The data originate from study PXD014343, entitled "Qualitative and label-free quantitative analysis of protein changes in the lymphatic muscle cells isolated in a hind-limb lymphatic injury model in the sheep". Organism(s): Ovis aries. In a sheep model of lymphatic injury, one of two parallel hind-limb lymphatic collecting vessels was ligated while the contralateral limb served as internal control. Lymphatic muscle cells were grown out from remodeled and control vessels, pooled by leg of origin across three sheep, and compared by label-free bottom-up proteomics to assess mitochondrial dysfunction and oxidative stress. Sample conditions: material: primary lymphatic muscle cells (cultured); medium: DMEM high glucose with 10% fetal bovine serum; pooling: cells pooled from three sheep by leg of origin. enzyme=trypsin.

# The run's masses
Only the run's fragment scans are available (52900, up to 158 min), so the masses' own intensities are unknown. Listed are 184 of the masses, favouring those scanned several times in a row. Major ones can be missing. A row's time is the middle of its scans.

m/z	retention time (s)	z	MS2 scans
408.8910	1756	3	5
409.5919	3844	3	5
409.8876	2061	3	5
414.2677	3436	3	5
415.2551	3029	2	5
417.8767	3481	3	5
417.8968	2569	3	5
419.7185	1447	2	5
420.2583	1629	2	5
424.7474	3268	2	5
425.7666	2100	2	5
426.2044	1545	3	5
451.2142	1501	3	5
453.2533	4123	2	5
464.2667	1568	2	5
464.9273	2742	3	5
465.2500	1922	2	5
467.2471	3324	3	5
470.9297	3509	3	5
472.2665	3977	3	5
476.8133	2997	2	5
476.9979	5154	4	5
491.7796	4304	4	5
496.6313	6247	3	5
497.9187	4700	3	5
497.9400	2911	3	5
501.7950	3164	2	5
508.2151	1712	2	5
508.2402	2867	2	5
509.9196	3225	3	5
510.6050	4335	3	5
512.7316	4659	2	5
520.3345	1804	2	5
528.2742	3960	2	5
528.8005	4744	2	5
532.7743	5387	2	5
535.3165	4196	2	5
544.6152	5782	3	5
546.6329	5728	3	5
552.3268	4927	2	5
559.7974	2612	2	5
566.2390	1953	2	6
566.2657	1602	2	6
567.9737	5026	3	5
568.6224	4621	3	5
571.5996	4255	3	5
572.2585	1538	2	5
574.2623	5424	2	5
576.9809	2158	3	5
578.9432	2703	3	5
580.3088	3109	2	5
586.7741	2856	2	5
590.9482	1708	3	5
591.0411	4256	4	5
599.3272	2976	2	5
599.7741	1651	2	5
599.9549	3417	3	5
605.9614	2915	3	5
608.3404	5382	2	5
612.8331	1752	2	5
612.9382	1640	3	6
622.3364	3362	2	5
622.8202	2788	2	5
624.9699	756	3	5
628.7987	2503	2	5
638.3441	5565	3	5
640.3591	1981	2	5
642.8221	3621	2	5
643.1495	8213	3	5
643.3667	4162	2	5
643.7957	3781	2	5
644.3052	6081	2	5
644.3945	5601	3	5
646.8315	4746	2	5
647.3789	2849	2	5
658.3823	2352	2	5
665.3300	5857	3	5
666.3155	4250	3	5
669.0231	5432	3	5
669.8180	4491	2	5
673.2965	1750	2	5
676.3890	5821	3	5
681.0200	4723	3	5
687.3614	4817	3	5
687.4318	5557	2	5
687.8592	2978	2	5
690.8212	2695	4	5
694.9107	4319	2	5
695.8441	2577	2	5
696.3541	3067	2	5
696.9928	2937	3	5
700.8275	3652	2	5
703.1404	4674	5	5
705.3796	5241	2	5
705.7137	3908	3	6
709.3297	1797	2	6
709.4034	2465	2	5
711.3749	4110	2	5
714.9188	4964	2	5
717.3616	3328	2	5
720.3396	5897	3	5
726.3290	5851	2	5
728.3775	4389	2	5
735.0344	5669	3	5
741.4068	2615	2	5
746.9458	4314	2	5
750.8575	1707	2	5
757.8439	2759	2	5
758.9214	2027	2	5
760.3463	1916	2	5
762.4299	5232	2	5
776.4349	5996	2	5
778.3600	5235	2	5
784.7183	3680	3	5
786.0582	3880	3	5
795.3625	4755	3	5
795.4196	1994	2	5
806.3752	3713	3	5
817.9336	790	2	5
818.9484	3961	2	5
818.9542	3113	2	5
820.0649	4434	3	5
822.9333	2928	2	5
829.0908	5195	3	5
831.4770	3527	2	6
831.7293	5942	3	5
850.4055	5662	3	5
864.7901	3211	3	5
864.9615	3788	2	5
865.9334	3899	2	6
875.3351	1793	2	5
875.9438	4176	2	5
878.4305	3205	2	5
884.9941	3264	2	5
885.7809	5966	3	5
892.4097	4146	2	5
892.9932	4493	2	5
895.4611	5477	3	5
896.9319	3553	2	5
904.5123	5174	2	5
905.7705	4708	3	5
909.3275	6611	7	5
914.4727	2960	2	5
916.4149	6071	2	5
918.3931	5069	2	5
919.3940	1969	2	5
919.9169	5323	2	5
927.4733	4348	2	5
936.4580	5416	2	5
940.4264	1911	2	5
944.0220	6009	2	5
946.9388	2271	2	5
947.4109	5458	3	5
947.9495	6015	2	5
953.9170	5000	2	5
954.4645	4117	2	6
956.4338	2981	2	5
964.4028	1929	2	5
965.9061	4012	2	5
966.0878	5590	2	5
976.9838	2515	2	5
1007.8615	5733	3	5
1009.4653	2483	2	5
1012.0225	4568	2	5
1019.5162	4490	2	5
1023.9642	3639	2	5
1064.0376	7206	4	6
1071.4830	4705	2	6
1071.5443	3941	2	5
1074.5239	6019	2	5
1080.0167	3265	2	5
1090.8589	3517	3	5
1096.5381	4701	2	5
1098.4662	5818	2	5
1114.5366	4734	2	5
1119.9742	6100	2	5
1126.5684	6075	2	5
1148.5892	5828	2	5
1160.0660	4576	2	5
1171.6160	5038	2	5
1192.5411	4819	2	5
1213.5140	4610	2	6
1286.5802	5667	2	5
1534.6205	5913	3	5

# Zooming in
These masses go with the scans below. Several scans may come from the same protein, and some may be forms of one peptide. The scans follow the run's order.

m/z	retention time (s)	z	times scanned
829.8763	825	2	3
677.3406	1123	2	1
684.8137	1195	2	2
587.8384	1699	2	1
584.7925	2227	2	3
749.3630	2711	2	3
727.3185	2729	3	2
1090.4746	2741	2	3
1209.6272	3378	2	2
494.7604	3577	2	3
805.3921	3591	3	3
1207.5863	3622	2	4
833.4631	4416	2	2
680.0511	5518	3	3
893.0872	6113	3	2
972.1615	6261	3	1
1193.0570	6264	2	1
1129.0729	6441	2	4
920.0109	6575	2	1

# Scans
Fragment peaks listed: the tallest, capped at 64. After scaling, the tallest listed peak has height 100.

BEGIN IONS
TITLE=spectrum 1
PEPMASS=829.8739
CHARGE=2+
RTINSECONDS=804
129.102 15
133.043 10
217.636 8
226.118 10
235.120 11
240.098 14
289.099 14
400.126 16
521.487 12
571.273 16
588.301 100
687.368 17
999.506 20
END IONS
Ranking: {"EQC(cam)QNPSQVPTENK": 0.60}
Fragment annotation:
y5: 588.301
y9: 999.506
y6: 687.368
b3-H2O: 400.126
y5-NH3: 571.273
y1-H2O: 129.102
b2-H2O: 240.098
int. QC(cam): 289.099
immonium C(cam): 133.043

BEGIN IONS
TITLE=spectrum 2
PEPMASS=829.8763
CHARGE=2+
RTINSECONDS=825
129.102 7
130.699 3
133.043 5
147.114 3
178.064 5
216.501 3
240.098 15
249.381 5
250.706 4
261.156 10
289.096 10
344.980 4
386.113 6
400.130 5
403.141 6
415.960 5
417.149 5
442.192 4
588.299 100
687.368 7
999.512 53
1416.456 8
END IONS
Ranking: {"EQC(cam)QNPSQVPTENK": 0.90}
Fragment annotation:
y5: 588.299
y9: 999.512
b2-H2O: 240.098
int. QC(cam): 289.096
y2: 261.156
y6: 687.368
y1-H2O: 129.102
int. C(cam)QN: 403.141
b3-H2O: 400.130
immonium C(cam): 133.043
int. PTEN: 442.192
y1: 147.114

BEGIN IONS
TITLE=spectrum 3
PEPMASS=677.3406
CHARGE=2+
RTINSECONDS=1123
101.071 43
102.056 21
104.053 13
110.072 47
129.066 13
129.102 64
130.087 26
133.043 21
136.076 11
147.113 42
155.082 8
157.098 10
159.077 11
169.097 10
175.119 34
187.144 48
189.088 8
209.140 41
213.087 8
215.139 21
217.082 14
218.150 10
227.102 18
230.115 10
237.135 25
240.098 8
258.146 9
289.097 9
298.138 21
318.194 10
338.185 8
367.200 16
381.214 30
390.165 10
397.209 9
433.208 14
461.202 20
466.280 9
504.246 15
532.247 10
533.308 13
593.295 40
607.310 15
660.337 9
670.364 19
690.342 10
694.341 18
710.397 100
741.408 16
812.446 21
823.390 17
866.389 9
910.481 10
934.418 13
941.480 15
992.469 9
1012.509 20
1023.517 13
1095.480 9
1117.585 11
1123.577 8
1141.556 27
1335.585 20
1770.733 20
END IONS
Ranking: {"DTIQADPHTVTR": 0.85}
Fragment annotation:
y6: 710.397
immonium H: 110.072
immonium Q: 101.071
y1: 175.119
y9-NH3^2+: 504.246
b2: 217.082
a2: 189.088

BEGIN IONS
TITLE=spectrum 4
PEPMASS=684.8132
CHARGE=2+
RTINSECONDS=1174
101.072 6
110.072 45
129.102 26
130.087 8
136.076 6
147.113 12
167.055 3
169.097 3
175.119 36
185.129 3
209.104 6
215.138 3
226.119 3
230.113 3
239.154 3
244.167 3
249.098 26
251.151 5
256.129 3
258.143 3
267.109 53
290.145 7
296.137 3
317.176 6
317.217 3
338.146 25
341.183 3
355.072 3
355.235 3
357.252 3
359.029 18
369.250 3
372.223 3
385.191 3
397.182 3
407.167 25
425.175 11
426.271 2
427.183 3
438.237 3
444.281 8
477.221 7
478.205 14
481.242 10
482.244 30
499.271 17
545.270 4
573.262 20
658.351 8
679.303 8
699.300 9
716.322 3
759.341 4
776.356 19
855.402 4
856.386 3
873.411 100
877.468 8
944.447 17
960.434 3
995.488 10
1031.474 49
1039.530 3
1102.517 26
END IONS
Ranking: {"(ac)-SHASAPPPYEDR": 0.99}
Fragment annotation:
y7: 873.411
b2: 267.109
y9: 1031.474
immonium H: 110.072
y1: 175.119
y10: 1102.517
b2-H2O: 249.098
b4-H2O: 407.167
b3: 338.146
y6: 776.356
y8: 944.447
b5-H2O: 478.205
b4: 425.175
int. PPPYED: 699.300
y5: 679.303
y2: 290.145
int. HA: 209.104
immonium Y: 136.076
y7-H2O: 855.402
int. SAP: 256.129
y7-NH3: 856.386
int. HAS: 296.137
int. AP: 169.097
a4: 397.182
int. ASA: 230.113

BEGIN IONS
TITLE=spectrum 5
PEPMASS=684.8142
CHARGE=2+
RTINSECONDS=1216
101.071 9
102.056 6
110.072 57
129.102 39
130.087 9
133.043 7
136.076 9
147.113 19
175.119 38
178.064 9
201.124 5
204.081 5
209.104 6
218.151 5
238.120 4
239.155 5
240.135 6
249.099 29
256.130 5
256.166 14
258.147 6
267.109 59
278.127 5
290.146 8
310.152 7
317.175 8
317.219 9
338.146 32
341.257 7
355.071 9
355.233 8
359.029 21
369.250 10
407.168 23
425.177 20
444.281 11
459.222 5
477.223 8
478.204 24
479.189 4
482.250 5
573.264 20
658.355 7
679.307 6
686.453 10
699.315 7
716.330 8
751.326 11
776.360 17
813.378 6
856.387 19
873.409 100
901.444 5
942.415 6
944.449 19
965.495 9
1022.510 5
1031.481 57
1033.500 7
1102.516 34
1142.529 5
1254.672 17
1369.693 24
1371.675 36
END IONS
The same precursor as scan 4. Recurring here: scan 4's y1, y2, y5, y6, y7, y8, y9 and y10.
Ranking: {"(ac)-SHASAPPPYEDR": 0.99}
Fragment annotation:
y7: 873.409
b2: 267.109
y9: 1031.481
immonium H: 110.072
y1: 175.119
y10: 1102.516
b3: 338.146
b2-H2O: 249.099
b5-H2O: 478.204
b4-H2O: 407.168
b4: 425.177
y8: 944.449
y7-NH3: 856.387
y6: 776.360
immonium Y: 136.076
y2: 290.146
a3: 310.152
int. HA: 209.104
y5: 679.307
a1: 102.056
int. SAP: 256.130
int. SAP-H2O: 238.120

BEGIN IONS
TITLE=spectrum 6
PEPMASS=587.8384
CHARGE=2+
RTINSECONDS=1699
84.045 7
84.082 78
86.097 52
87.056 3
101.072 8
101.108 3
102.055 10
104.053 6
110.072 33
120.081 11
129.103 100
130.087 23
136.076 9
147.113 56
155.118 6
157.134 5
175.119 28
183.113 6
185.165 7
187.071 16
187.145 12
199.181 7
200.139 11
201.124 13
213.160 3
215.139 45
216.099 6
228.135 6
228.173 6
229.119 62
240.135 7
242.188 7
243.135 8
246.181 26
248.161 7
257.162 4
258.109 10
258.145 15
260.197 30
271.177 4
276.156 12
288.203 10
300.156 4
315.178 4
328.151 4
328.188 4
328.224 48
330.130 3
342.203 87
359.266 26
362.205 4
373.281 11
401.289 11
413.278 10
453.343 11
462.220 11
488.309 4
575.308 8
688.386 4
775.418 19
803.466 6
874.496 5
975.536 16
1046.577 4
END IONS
Ranking: {"KATVSLLGEEK": 0.99}
Fragment annotation:
y1-H2O: 129.103
immonium K-NH3: 84.082
y1: 147.113
immonium L/I: 86.097
y1-NH3: 130.087
y7: 775.418
y9: 975.536
y2-H2O: 258.145
y2: 276.156
b2: 200.139
y4: 462.220
int. VSLL: 413.278
immonium E: 102.055
y5: 575.308
immonium E-H2O: 84.045
b2-NH3: 183.113
y8: 874.496
int. LGE: 300.156
y10: 1046.577
y6: 688.386
a1: 101.108

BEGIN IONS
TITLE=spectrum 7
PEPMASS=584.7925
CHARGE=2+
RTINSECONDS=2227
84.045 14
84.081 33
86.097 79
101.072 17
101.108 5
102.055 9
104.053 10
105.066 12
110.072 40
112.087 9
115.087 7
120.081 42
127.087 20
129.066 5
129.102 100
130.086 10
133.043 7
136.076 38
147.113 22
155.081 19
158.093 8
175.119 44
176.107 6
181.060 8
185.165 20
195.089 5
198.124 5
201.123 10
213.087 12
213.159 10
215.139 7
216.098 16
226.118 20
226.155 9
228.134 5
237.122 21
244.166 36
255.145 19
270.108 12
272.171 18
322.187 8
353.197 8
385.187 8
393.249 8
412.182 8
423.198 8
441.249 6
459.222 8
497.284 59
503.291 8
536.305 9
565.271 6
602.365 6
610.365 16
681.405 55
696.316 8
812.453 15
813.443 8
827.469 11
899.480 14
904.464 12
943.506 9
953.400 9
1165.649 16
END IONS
Ranking: {"GPDSMALPQPR": 0.99}
Fragment annotation:
immonium L/I: 86.097
y4: 497.284
y6: 681.405
y1: 175.119
a2: 127.087
b2: 155.081
y2-NH3: 255.145
y2: 272.171
immonium Q: 101.072
y5: 610.365
y7: 812.453
y8: 899.480
immonium Q-NH3: 84.045
b3: 270.108
immonium M: 104.053
immonium R-NH3: 112.087
y1-NH3: 158.093

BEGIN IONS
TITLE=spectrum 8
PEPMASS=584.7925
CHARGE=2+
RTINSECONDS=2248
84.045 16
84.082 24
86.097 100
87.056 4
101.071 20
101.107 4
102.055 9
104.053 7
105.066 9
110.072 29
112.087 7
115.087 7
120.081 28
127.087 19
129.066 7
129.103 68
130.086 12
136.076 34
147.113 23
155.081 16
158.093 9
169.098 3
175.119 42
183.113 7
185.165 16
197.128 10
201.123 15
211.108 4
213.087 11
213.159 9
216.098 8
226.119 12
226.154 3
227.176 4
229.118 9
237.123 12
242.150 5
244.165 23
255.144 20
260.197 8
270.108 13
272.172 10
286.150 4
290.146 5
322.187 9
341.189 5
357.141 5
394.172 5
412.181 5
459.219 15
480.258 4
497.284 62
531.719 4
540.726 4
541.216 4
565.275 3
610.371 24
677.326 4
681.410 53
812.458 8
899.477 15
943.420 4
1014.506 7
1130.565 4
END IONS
Same precursor as scan 7 and at about the same time. Recurring here: scan 7's b2, b3, y1, y2, y4, y5, y6 and y8.
Ranking: {"GPDSMALPQPR": 0.99}
Fragment annotation:
immonium L/I: 86.097
y4: 497.284
y6: 681.410
y1: 175.119
y5: 610.371
immonium Q: 101.071
y2-NH3: 255.144
a2: 127.087
immonium Q-NH3: 84.045
b2: 155.081
y8: 899.477
b3: 270.108
int. PQ: 226.119
int. PD: 213.087
y2: 272.172
y1-NH3: 158.093
immonium M: 104.053
immonium R-NH3: 112.087
y9: 1014.506
b4: 357.141
y4-NH3: 480.258

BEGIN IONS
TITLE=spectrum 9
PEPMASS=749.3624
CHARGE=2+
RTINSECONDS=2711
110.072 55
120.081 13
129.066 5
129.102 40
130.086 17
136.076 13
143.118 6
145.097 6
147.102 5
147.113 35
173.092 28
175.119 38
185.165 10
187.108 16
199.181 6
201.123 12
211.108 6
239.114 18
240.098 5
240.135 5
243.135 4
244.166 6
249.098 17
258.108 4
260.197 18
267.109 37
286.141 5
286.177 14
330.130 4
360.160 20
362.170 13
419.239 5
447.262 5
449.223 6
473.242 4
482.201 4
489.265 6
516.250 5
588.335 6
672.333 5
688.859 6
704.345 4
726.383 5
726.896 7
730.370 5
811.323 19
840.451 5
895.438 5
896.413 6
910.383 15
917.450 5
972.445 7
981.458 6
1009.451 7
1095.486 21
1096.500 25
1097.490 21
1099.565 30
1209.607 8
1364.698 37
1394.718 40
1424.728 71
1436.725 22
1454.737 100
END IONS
Ranking: {"HESQVDDVVNDLK": 0.99}
Fragment annotation:
immonium H: 110.072
y1-H2O: 129.102
b2: 267.109
y1: 147.113
b7: 811.323
a2: 239.114
y2: 260.197
y1-NH3: 130.086
b2-H2O: 249.098
b8: 910.383
b9: 1009.451
y5: 588.335
y4: 489.265
a9: 981.458
y8: 917.450
b4: 482.201
int. VDD: 330.130

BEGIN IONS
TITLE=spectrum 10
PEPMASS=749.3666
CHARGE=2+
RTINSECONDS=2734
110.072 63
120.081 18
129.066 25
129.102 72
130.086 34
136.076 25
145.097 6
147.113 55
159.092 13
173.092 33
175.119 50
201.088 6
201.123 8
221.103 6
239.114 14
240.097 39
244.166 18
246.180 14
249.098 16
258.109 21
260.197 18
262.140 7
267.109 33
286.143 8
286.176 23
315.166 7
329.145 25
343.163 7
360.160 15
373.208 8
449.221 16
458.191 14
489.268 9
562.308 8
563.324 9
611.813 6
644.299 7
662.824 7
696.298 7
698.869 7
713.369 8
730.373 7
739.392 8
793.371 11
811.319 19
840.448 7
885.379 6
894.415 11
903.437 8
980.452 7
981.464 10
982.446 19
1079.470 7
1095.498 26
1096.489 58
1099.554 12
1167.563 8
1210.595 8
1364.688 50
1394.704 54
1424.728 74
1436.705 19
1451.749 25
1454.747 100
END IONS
The same precursor as scan 9 and at about the same time. The peaks in common include that scan's b2, b7, y1, y2 and y4.
Ranking: {"HESQVDDVVNDLK": 0.90}
Fragment annotation:
y1-H2O: 129.102
immonium H: 110.072
y1: 147.113
y1-NH3: 130.086
b2: 267.109
int. VND: 329.145
b7: 811.319
y2: 260.197
b2-H2O: 249.098
int. QVDD: 458.191
a2: 239.114
y4: 489.268
int. SQV: 315.166
b6: 696.298
int. QVD: 343.163

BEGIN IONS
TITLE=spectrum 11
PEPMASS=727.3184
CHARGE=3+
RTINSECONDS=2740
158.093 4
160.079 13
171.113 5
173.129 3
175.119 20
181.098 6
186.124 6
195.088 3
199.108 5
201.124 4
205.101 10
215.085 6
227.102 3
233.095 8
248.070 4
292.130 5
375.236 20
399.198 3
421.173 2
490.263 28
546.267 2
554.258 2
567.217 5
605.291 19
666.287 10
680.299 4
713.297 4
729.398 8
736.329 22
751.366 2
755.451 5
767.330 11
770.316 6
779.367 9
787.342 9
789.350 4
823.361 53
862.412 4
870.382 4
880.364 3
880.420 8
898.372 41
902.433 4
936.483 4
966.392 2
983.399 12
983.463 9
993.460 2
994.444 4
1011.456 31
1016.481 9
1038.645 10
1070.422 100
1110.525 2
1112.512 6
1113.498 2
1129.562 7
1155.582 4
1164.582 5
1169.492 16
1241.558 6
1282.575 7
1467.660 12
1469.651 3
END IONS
Ranking: {"MTVDEHGQLVSC(cam)SMDDTVR": 0.99}
Fragment annotation:
y9: 1070.422
y7: 823.361
b8: 898.372
b9: 1011.456
y4: 490.263
y6: 736.329
y3: 375.236
y1: 175.119
y5: 605.291
y10: 1169.492
y8: 983.399
y13: 1467.660
a2: 205.101
a9: 983.463
b2: 233.095
y11: 1282.575
b7: 770.316
b2-H2O: 215.085
int. SC(cam): 248.070
b6: 713.297
a8: 870.382
y1-NH3: 158.093
int. TV: 201.124
b8-H2O: 880.364
int. HG: 195.088
int. TV-CO: 173.129
b10: 1110.525

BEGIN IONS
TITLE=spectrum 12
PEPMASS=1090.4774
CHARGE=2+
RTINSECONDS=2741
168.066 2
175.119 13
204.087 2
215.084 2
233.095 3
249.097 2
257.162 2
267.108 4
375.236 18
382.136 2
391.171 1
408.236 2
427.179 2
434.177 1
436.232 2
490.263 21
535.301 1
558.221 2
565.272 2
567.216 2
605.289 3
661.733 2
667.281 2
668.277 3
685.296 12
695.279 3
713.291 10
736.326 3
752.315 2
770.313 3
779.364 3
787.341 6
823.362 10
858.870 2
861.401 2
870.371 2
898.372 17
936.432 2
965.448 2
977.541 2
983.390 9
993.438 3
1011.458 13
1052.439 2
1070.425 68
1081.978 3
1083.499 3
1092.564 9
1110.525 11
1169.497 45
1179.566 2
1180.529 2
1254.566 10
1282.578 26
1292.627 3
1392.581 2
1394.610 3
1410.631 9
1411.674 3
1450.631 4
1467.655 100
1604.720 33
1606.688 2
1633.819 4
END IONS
Same neutral mass as scan 11, at another charge and at about the same time. Shared peaks include scan 11's y5, y6, y7, y8, y9, y10, y11 and y13.
Ranking: {"MTVDEHGQLVSC(cam)SMDDTVR": 0.99}
Fragment annotation:
y13: 1467.655
y9: 1070.425
y10: 1169.497
y14: 1604.720
y11: 1282.578
y4: 490.263
y3: 375.236
b8: 898.372
y1: 175.119
b9: 1011.458
a6: 685.296
b10: 1110.525
y7: 823.362
b6: 713.291
y8: 983.390
y12: 1410.631
int. EH: 267.108
y13-NH3: 1450.631
b9-H2O: 993.438
b7: 770.313
b6-H2O: 695.279
y5: 605.289
b2: 233.095
y6: 736.326
b2-H2O: 215.084
int. HGQL: 436.232
int. DEH: 382.136
int. EH-H2O: 249.097
b11-NH3: 1180.529
b5-H2O: 558.221
y2-NH3: 257.162
y15-NH3^2+: 858.870

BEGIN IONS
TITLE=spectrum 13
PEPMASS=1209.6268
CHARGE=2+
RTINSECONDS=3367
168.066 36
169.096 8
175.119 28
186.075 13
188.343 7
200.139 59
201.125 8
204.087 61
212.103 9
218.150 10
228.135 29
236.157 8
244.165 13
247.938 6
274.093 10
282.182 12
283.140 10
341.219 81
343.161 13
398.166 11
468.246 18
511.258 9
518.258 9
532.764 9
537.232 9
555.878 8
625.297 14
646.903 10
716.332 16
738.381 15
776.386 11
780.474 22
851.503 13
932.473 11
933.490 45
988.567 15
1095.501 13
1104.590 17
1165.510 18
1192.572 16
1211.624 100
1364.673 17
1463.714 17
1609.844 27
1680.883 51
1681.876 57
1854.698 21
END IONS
Ranking: {"NIDNPAIADIYTEHAHQVVVAK": 0.90}
Fragment annotation:
a2: 200.139
y15 isotope: 1681.876
y15: 1680.883
b2: 228.135
y14: 1609.844
y7: 780.474
int. PAIAD: 468.246
b7: 738.381
y9: 988.567
b6: 625.297
b3: 343.161
y8: 851.503
int. PAI: 282.182
int. DNPA: 398.166
y2: 218.150
int. NPA: 283.140
b5-NH3: 537.232
y2-NH3: 201.125

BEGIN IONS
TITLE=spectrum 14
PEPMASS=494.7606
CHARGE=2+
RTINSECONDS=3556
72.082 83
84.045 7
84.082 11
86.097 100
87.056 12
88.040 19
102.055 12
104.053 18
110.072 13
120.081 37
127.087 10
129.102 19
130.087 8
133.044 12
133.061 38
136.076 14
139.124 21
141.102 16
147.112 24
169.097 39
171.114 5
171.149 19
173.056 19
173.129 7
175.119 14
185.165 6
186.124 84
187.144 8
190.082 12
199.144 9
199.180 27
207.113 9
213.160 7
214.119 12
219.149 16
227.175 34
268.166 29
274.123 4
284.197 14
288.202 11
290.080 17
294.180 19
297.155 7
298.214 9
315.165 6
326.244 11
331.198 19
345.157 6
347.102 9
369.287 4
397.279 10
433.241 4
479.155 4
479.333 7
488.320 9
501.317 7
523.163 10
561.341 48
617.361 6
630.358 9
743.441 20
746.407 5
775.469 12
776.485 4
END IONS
Ranking: {"ILVALC(cam)EGN": 0.99}
Fragment annotation:
immonium L/I: 86.097
immonium V: 72.082
y1: 133.061
b2: 227.175
a2: 199.180
y2-NH3: 173.056
int. LVA: 284.197
immonium E: 102.055
y2: 190.082
immonium N: 87.056
immonium C(cam): 133.044
b3: 326.244
b4: 397.279
int. C(cam)EG: 347.102
immonium E-H2O: 84.045
int. ALC(cam): 345.157
a4: 369.287
y4: 479.155

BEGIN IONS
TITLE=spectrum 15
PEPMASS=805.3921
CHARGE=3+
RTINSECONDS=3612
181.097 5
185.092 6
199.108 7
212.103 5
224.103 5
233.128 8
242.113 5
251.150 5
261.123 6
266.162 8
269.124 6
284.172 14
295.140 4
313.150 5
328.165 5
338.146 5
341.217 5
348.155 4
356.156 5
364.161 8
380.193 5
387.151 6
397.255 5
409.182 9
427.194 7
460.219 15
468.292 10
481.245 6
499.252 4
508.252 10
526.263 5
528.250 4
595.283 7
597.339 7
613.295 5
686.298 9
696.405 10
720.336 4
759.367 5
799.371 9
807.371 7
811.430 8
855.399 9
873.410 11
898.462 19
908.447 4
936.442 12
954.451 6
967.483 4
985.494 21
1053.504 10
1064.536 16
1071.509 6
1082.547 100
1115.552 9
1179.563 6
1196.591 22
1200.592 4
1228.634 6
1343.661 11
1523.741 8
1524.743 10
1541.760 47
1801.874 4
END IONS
Ranking: {"GGPGSAVSPYPTFNPSSDVEALHK": 0.99}
Fragment annotation:
y10: 1082.547
y14: 1541.760
y11: 1196.591
y9: 985.494
y8: 898.462
y10-H2O: 1064.536
int. PTFN: 460.219
y2: 284.172
y17-NH3^2+: 936.442
y12: 1343.661
b10: 873.410
y6: 696.405
b7-H2O: 508.252
b12-H2O: 1053.504
y14-NH3: 1524.743
y4: 468.292
b10-H2O: 855.399
b6-H2O: 409.182
int. PY-CO: 233.128
y2-H2O: 266.162
y14-H2O: 1523.741
y7: 811.430
y5: 597.339
b6: 427.194
int. PT: 199.108
b8-H2O: 595.283
y11-NH3: 1179.563
b4: 269.124
int. PSSD: 387.151
int. SP: 185.092
int. PY: 261.123
b12: 1071.509
int. PT-H2O: 181.097
y3: 397.255
b7: 526.263
b5: 356.156
int. PGS: 242.113
b8: 613.295
int. PGS-H2O: 224.103
b5-H2O: 338.146
int. LH: 251.150
b3: 212.103
int. PGSA: 313.150
y16: 1801.874
int. PYPTFN: 720.336
y9-H2O: 967.483
int. SPY: 348.155
int. PGSAVS: 499.252

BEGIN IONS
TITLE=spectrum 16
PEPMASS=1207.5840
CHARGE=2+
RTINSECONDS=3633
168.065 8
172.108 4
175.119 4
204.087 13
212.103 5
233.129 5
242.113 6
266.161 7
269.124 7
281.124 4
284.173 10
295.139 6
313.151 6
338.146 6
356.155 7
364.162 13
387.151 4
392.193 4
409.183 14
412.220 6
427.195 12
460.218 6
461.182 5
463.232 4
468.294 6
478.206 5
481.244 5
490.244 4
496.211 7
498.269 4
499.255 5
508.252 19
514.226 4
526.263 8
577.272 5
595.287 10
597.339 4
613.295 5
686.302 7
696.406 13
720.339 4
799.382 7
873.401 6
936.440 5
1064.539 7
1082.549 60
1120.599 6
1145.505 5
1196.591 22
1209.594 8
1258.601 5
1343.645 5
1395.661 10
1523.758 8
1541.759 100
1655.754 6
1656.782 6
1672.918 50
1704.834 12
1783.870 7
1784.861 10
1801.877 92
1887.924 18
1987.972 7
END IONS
Same neutral mass as scan 15, in a different charge state and at about the same time. Recurring here: scan 15's y2, y4, y5, y6, y10, y11, y14 and y16.
Ranking: {"GGPGSAVSPYPTFNPSSDVEALHK": 0.99}
Fragment annotation:
y14: 1541.759
y16: 1801.877
y10: 1082.549
y11: 1196.591
b7-H2O: 508.252
b6-H2O: 409.183
y6: 696.406
y15: 1704.834
b6: 427.195
b8-H2O: 595.287
y2: 284.173
y16-NH3: 1784.861
b7: 526.263
y14-H2O: 1523.758
b4: 269.124
y10-H2O: 1064.539
y18: 1987.972
b5: 356.155
y16-H2O: 1783.870
y2-H2O: 266.161
int. PTFN: 460.218
int. PGSAV: 412.220
y4: 468.294
int. PGS: 242.113
int. PGSA: 313.151
b10: 873.401
b5-H2O: 338.146
b8: 613.295
y17-NH3^2+: 936.440
b3: 212.103
int. PGSAVS: 499.255
a7: 498.269
y5: 597.339
int. PYPTFN: 720.339
int. PSSD: 387.151

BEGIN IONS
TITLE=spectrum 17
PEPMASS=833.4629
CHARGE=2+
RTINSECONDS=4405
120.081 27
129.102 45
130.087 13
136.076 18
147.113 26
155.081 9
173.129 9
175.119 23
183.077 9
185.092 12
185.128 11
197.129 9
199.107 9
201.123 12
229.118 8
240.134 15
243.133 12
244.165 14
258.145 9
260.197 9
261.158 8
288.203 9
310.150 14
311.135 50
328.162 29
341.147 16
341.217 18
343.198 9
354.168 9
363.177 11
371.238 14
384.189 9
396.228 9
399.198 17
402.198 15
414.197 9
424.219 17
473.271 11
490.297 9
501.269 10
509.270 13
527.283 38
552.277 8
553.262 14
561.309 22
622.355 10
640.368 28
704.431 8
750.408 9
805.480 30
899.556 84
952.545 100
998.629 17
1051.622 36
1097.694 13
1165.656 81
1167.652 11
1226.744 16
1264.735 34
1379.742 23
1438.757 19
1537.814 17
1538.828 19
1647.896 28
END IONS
Ranking: {"KGTDVNVFTTILTTR": 0.99}
Fragment annotation:
y8: 952.545
y10: 1165.656
y9: 1051.622
y11: 1264.735
y7: 805.480
immonium F: 120.081
y12: 1379.742
y1: 175.119
y14 isotope: 1538.828
y14: 1537.814
b4: 402.198
y4-NH3: 473.271
b5: 501.269
y4: 490.297
b4-H2O: 384.189
y6: 704.431
Another precursor seems to contribute: QAQIEVVPSASALIIK, charge 2, m/z 833.99; its peaks: y1 147.113, y2 260.197, b3 328.162, y9 899.556, y10 998.629, y11 1097.694

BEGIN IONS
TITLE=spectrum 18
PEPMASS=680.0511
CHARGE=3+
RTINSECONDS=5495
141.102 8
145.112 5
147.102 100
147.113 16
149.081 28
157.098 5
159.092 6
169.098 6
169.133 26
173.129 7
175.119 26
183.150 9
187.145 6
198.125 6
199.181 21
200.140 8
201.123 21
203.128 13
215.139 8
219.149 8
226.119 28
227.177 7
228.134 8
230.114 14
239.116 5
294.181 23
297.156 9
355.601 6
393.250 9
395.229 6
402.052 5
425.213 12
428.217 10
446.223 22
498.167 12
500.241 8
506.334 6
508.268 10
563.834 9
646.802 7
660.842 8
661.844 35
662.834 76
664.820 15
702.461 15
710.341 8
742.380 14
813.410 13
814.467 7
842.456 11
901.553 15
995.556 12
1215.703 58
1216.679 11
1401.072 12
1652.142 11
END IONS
Ranking: {"APPSIFAEVPQAQPVLVFK": 0.90}
Fragment annotation:
y2: 294.181
y1: 147.113
y6: 702.461
y8: 901.553
b8: 813.410
y3: 393.250
y10^2+: 563.834
a2: 141.102
y4: 506.334
b2: 169.098

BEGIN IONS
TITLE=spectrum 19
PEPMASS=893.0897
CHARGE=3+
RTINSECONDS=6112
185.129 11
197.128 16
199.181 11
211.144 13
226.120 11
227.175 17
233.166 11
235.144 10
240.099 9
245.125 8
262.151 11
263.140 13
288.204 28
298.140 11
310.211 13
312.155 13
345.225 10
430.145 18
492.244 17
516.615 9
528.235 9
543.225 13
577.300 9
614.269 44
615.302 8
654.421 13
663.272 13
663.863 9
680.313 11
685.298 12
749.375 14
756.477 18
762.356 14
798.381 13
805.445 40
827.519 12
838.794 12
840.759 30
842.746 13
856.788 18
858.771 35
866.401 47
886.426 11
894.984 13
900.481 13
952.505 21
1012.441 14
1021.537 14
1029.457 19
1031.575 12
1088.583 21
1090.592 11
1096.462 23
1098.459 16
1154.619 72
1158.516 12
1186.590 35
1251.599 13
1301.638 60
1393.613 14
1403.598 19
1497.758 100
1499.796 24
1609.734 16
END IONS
Ranking: {"ALSPAFELEQWGSTEYSTWTESR picked at isotope +2": 0.90}
Fragment annotation:
y7: 866.401
y8: 1029.457
y12: 1403.598
y4: 492.244
y8-NH3: 1012.441
y6-NH3: 762.356
y9: 1158.516
y2: 262.151
b2: 185.129
p-H2O^3+: 886.426
y2-NH3: 245.125

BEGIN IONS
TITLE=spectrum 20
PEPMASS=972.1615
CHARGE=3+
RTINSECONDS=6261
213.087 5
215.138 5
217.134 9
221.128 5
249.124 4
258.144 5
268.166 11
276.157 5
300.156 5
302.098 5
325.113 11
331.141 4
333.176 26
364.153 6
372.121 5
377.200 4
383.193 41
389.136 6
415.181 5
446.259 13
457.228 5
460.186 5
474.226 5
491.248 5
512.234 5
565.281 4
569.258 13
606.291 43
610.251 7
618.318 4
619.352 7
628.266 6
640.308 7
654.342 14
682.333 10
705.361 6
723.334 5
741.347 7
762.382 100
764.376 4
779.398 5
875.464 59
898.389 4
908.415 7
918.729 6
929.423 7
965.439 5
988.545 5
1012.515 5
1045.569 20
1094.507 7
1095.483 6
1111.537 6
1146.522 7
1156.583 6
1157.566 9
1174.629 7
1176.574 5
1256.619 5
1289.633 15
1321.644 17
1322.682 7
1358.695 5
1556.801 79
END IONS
Ranking: {"TFDTYIGQGYVIPGIDEGLLGVC(cam)IGEK": 0.90}
Fragment annotation:
y7: 762.382
y15: 1556.801
y8: 875.464
y5: 606.291
int. PGID: 383.193
y3: 333.176
y10: 1045.569
y12: 1289.633
int. PGIDEG: 569.258
y4: 446.259
int. IPG: 268.166
y11-NH3: 1157.566
y11: 1174.629
b8-H2O: 908.415
b10: 1146.522
b6: 741.347
b5-H2O: 610.251
y6: 705.361
b5: 628.266
b3: 364.153
y11-H2O: 1156.583
int. EGL: 300.156
a2: 221.128
b9-H2O: 965.439
b6-H2O: 723.334
int. DEG: 302.098
int. C(cam)IGE: 460.186
y2-H2O: 258.144
y9: 988.545
int. GIDE: 415.181
int. PGIDE: 512.234
y2: 276.157
b2: 249.124
int. C(cam)IG: 331.141

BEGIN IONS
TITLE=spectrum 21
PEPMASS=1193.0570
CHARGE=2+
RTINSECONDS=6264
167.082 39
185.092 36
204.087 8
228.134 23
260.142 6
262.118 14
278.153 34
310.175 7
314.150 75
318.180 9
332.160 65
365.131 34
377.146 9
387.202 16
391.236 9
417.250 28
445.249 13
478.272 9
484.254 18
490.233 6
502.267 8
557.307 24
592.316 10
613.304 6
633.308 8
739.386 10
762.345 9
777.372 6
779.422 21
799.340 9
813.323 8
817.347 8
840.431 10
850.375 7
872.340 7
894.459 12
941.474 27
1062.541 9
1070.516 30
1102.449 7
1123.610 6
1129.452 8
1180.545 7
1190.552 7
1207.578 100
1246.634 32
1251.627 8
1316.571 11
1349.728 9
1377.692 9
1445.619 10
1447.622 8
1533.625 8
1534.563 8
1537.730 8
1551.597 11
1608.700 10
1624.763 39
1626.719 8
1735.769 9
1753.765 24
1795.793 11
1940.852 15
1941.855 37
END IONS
Ranking: {"C(cam)GFLLWC(cam)MAPSPAN(deam)GADLLYK": 0.55}
Fragment annotation:
b3: 365.131
y12: 1246.634
y7: 779.422
y8: 894.459
y10: 1062.541
y2: 310.175
b6: 777.372

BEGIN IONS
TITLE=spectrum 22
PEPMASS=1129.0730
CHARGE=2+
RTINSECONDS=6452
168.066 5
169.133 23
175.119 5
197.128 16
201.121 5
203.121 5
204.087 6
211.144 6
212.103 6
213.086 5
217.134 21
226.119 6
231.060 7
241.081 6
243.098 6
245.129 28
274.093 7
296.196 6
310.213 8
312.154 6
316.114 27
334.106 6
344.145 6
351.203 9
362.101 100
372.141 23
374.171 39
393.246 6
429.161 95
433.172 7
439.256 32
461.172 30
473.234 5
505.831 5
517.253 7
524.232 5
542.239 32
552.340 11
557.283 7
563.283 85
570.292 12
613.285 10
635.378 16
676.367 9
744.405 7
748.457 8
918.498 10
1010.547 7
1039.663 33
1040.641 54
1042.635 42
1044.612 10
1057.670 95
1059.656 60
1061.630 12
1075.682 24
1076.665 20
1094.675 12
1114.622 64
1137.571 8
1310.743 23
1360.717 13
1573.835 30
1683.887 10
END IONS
Ranking: {"DDMVLPFEPVPVIEIPDFGK": 0.99}
Fragment annotation:
b3: 362.101
y5: 563.283
y10: 1114.622
int. PFE: 374.171
int. PVIE: 439.256
b4: 461.172
y12: 1310.743
int. PVPVIE: 635.378
int. PFEPV: 570.292
int. PVIEI: 552.340
y8: 918.498
y15: 1683.887
y3: 351.203
y6: 676.367
int. VLP: 310.213
b2: 231.060
a3: 334.106
int. VPV: 296.196

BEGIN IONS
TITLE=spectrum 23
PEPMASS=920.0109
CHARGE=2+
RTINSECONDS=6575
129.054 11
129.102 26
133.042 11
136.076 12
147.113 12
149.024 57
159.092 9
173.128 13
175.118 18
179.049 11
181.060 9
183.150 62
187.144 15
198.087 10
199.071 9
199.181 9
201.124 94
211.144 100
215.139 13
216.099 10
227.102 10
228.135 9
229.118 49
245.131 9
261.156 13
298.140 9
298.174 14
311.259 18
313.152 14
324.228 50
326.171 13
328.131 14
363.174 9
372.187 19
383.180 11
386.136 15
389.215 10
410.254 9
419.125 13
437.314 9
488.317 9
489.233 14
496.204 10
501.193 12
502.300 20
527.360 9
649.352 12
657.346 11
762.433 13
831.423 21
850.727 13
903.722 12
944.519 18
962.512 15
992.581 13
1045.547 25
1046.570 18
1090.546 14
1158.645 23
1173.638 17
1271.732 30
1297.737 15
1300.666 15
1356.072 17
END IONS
Ranking: {"DLEPLILTIEEAIQNK": 0.99}
Fragment annotation:
a2: 201.124
int. PLI: 324.228
b2: 229.118
y11: 1271.732
y1-H2O: 129.102
y9: 1045.547
y10: 1158.645
y7: 831.423
y4: 502.300
y3-NH3: 372.187
y8: 944.519
y2: 261.156
y1: 147.113
y3: 389.215
int. PLIL: 437.314

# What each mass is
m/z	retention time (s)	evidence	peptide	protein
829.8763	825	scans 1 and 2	EQC(cam)QNPSQVPTENK	Nicastrin (A0A836D8A7)
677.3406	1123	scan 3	DTIQADPHTVTR	Nicastrin (A0A836D8A7)
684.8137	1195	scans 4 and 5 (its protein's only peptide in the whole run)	(ac)-SHASAPPPYEDR	TMBIM1 (rests on one peptide)
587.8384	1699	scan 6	KATVSLLGEEK	REEP5
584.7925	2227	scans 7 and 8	GPDSMALPQPR	Major vault protein (A0A835ZMR8)
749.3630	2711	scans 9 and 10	HESQVDDVVNDLK	REEP5
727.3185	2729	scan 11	MTVDEHGQLVSC(cam)SMDDTVR	WDR1
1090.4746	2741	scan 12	MTVDEHGQLVSC(cam)SMDDTVR	WDR1
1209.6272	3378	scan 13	NIDNPAIADIYTEHAHQVVVAK	WDR1
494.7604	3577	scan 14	ILVALC(cam)EGN	ANXA1
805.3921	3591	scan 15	GGPGSAVSPYPTFNPSSDVEALHK	ANXA1
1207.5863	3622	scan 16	GGPGSAVSPYPTFNPSSDVEALHK	ANXA1
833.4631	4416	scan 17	KGTDVNVFTTILTTR	ANXA1
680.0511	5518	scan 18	APPSIFAEVPQAQPVLVFK	GOT1
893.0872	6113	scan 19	ALSPAFELEQWGSTEYSTWTESR picked at isotope +2	Nicastrin (A0A836D8A7)
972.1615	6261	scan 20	TFDTYIGQGYVIPGIDEGLLGVC(cam)IGEK	FKBP9
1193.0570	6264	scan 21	C(cam)GFLLWC(cam)MAPSPAN(deam)GADLLYK (uncertain)	REEP5, if the peptide is right
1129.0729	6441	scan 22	DDMVLPFEPVPVIEIPDFGK	Leucine--tRNA ligase, cytoplasmic (A0A6P7E7H2)
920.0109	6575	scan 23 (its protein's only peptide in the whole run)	DLEPLILTIEEAIQNK	aldehyde oxidase (A0A836ABP2) (rests on one peptide)

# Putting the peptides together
- Scans 2, 3 and 19: 3 peptides of Nicastrin (JEQ12_001070, A0A836D8A7). These scans cover residues 509-520, 584-597 and 630-652 of its 709 residues. Scan 1 may belong here too.
- Scans 6, 9 and 10: 2 peptides of Receptor accessory protein 5 (REEP5, A0AC11BSB7). These scans cover residues 179-191 and 207-217 of its 220 residues. Scan 21 may belong here too.
- Scans 11, 12 and 13: 2 peptides of WD repeat domain 1 (WDR1, A0AC11ASA1). These scans cover residues 44-65 and 375-393 of its 610 residues.
- Scans 14, 15, 16 and 17: 3 peptides of Annexin A1 (ANXA1, A0AC11BLS4). These scans cover residues 30-53, 214-228 and 338-346 of its 346 residues.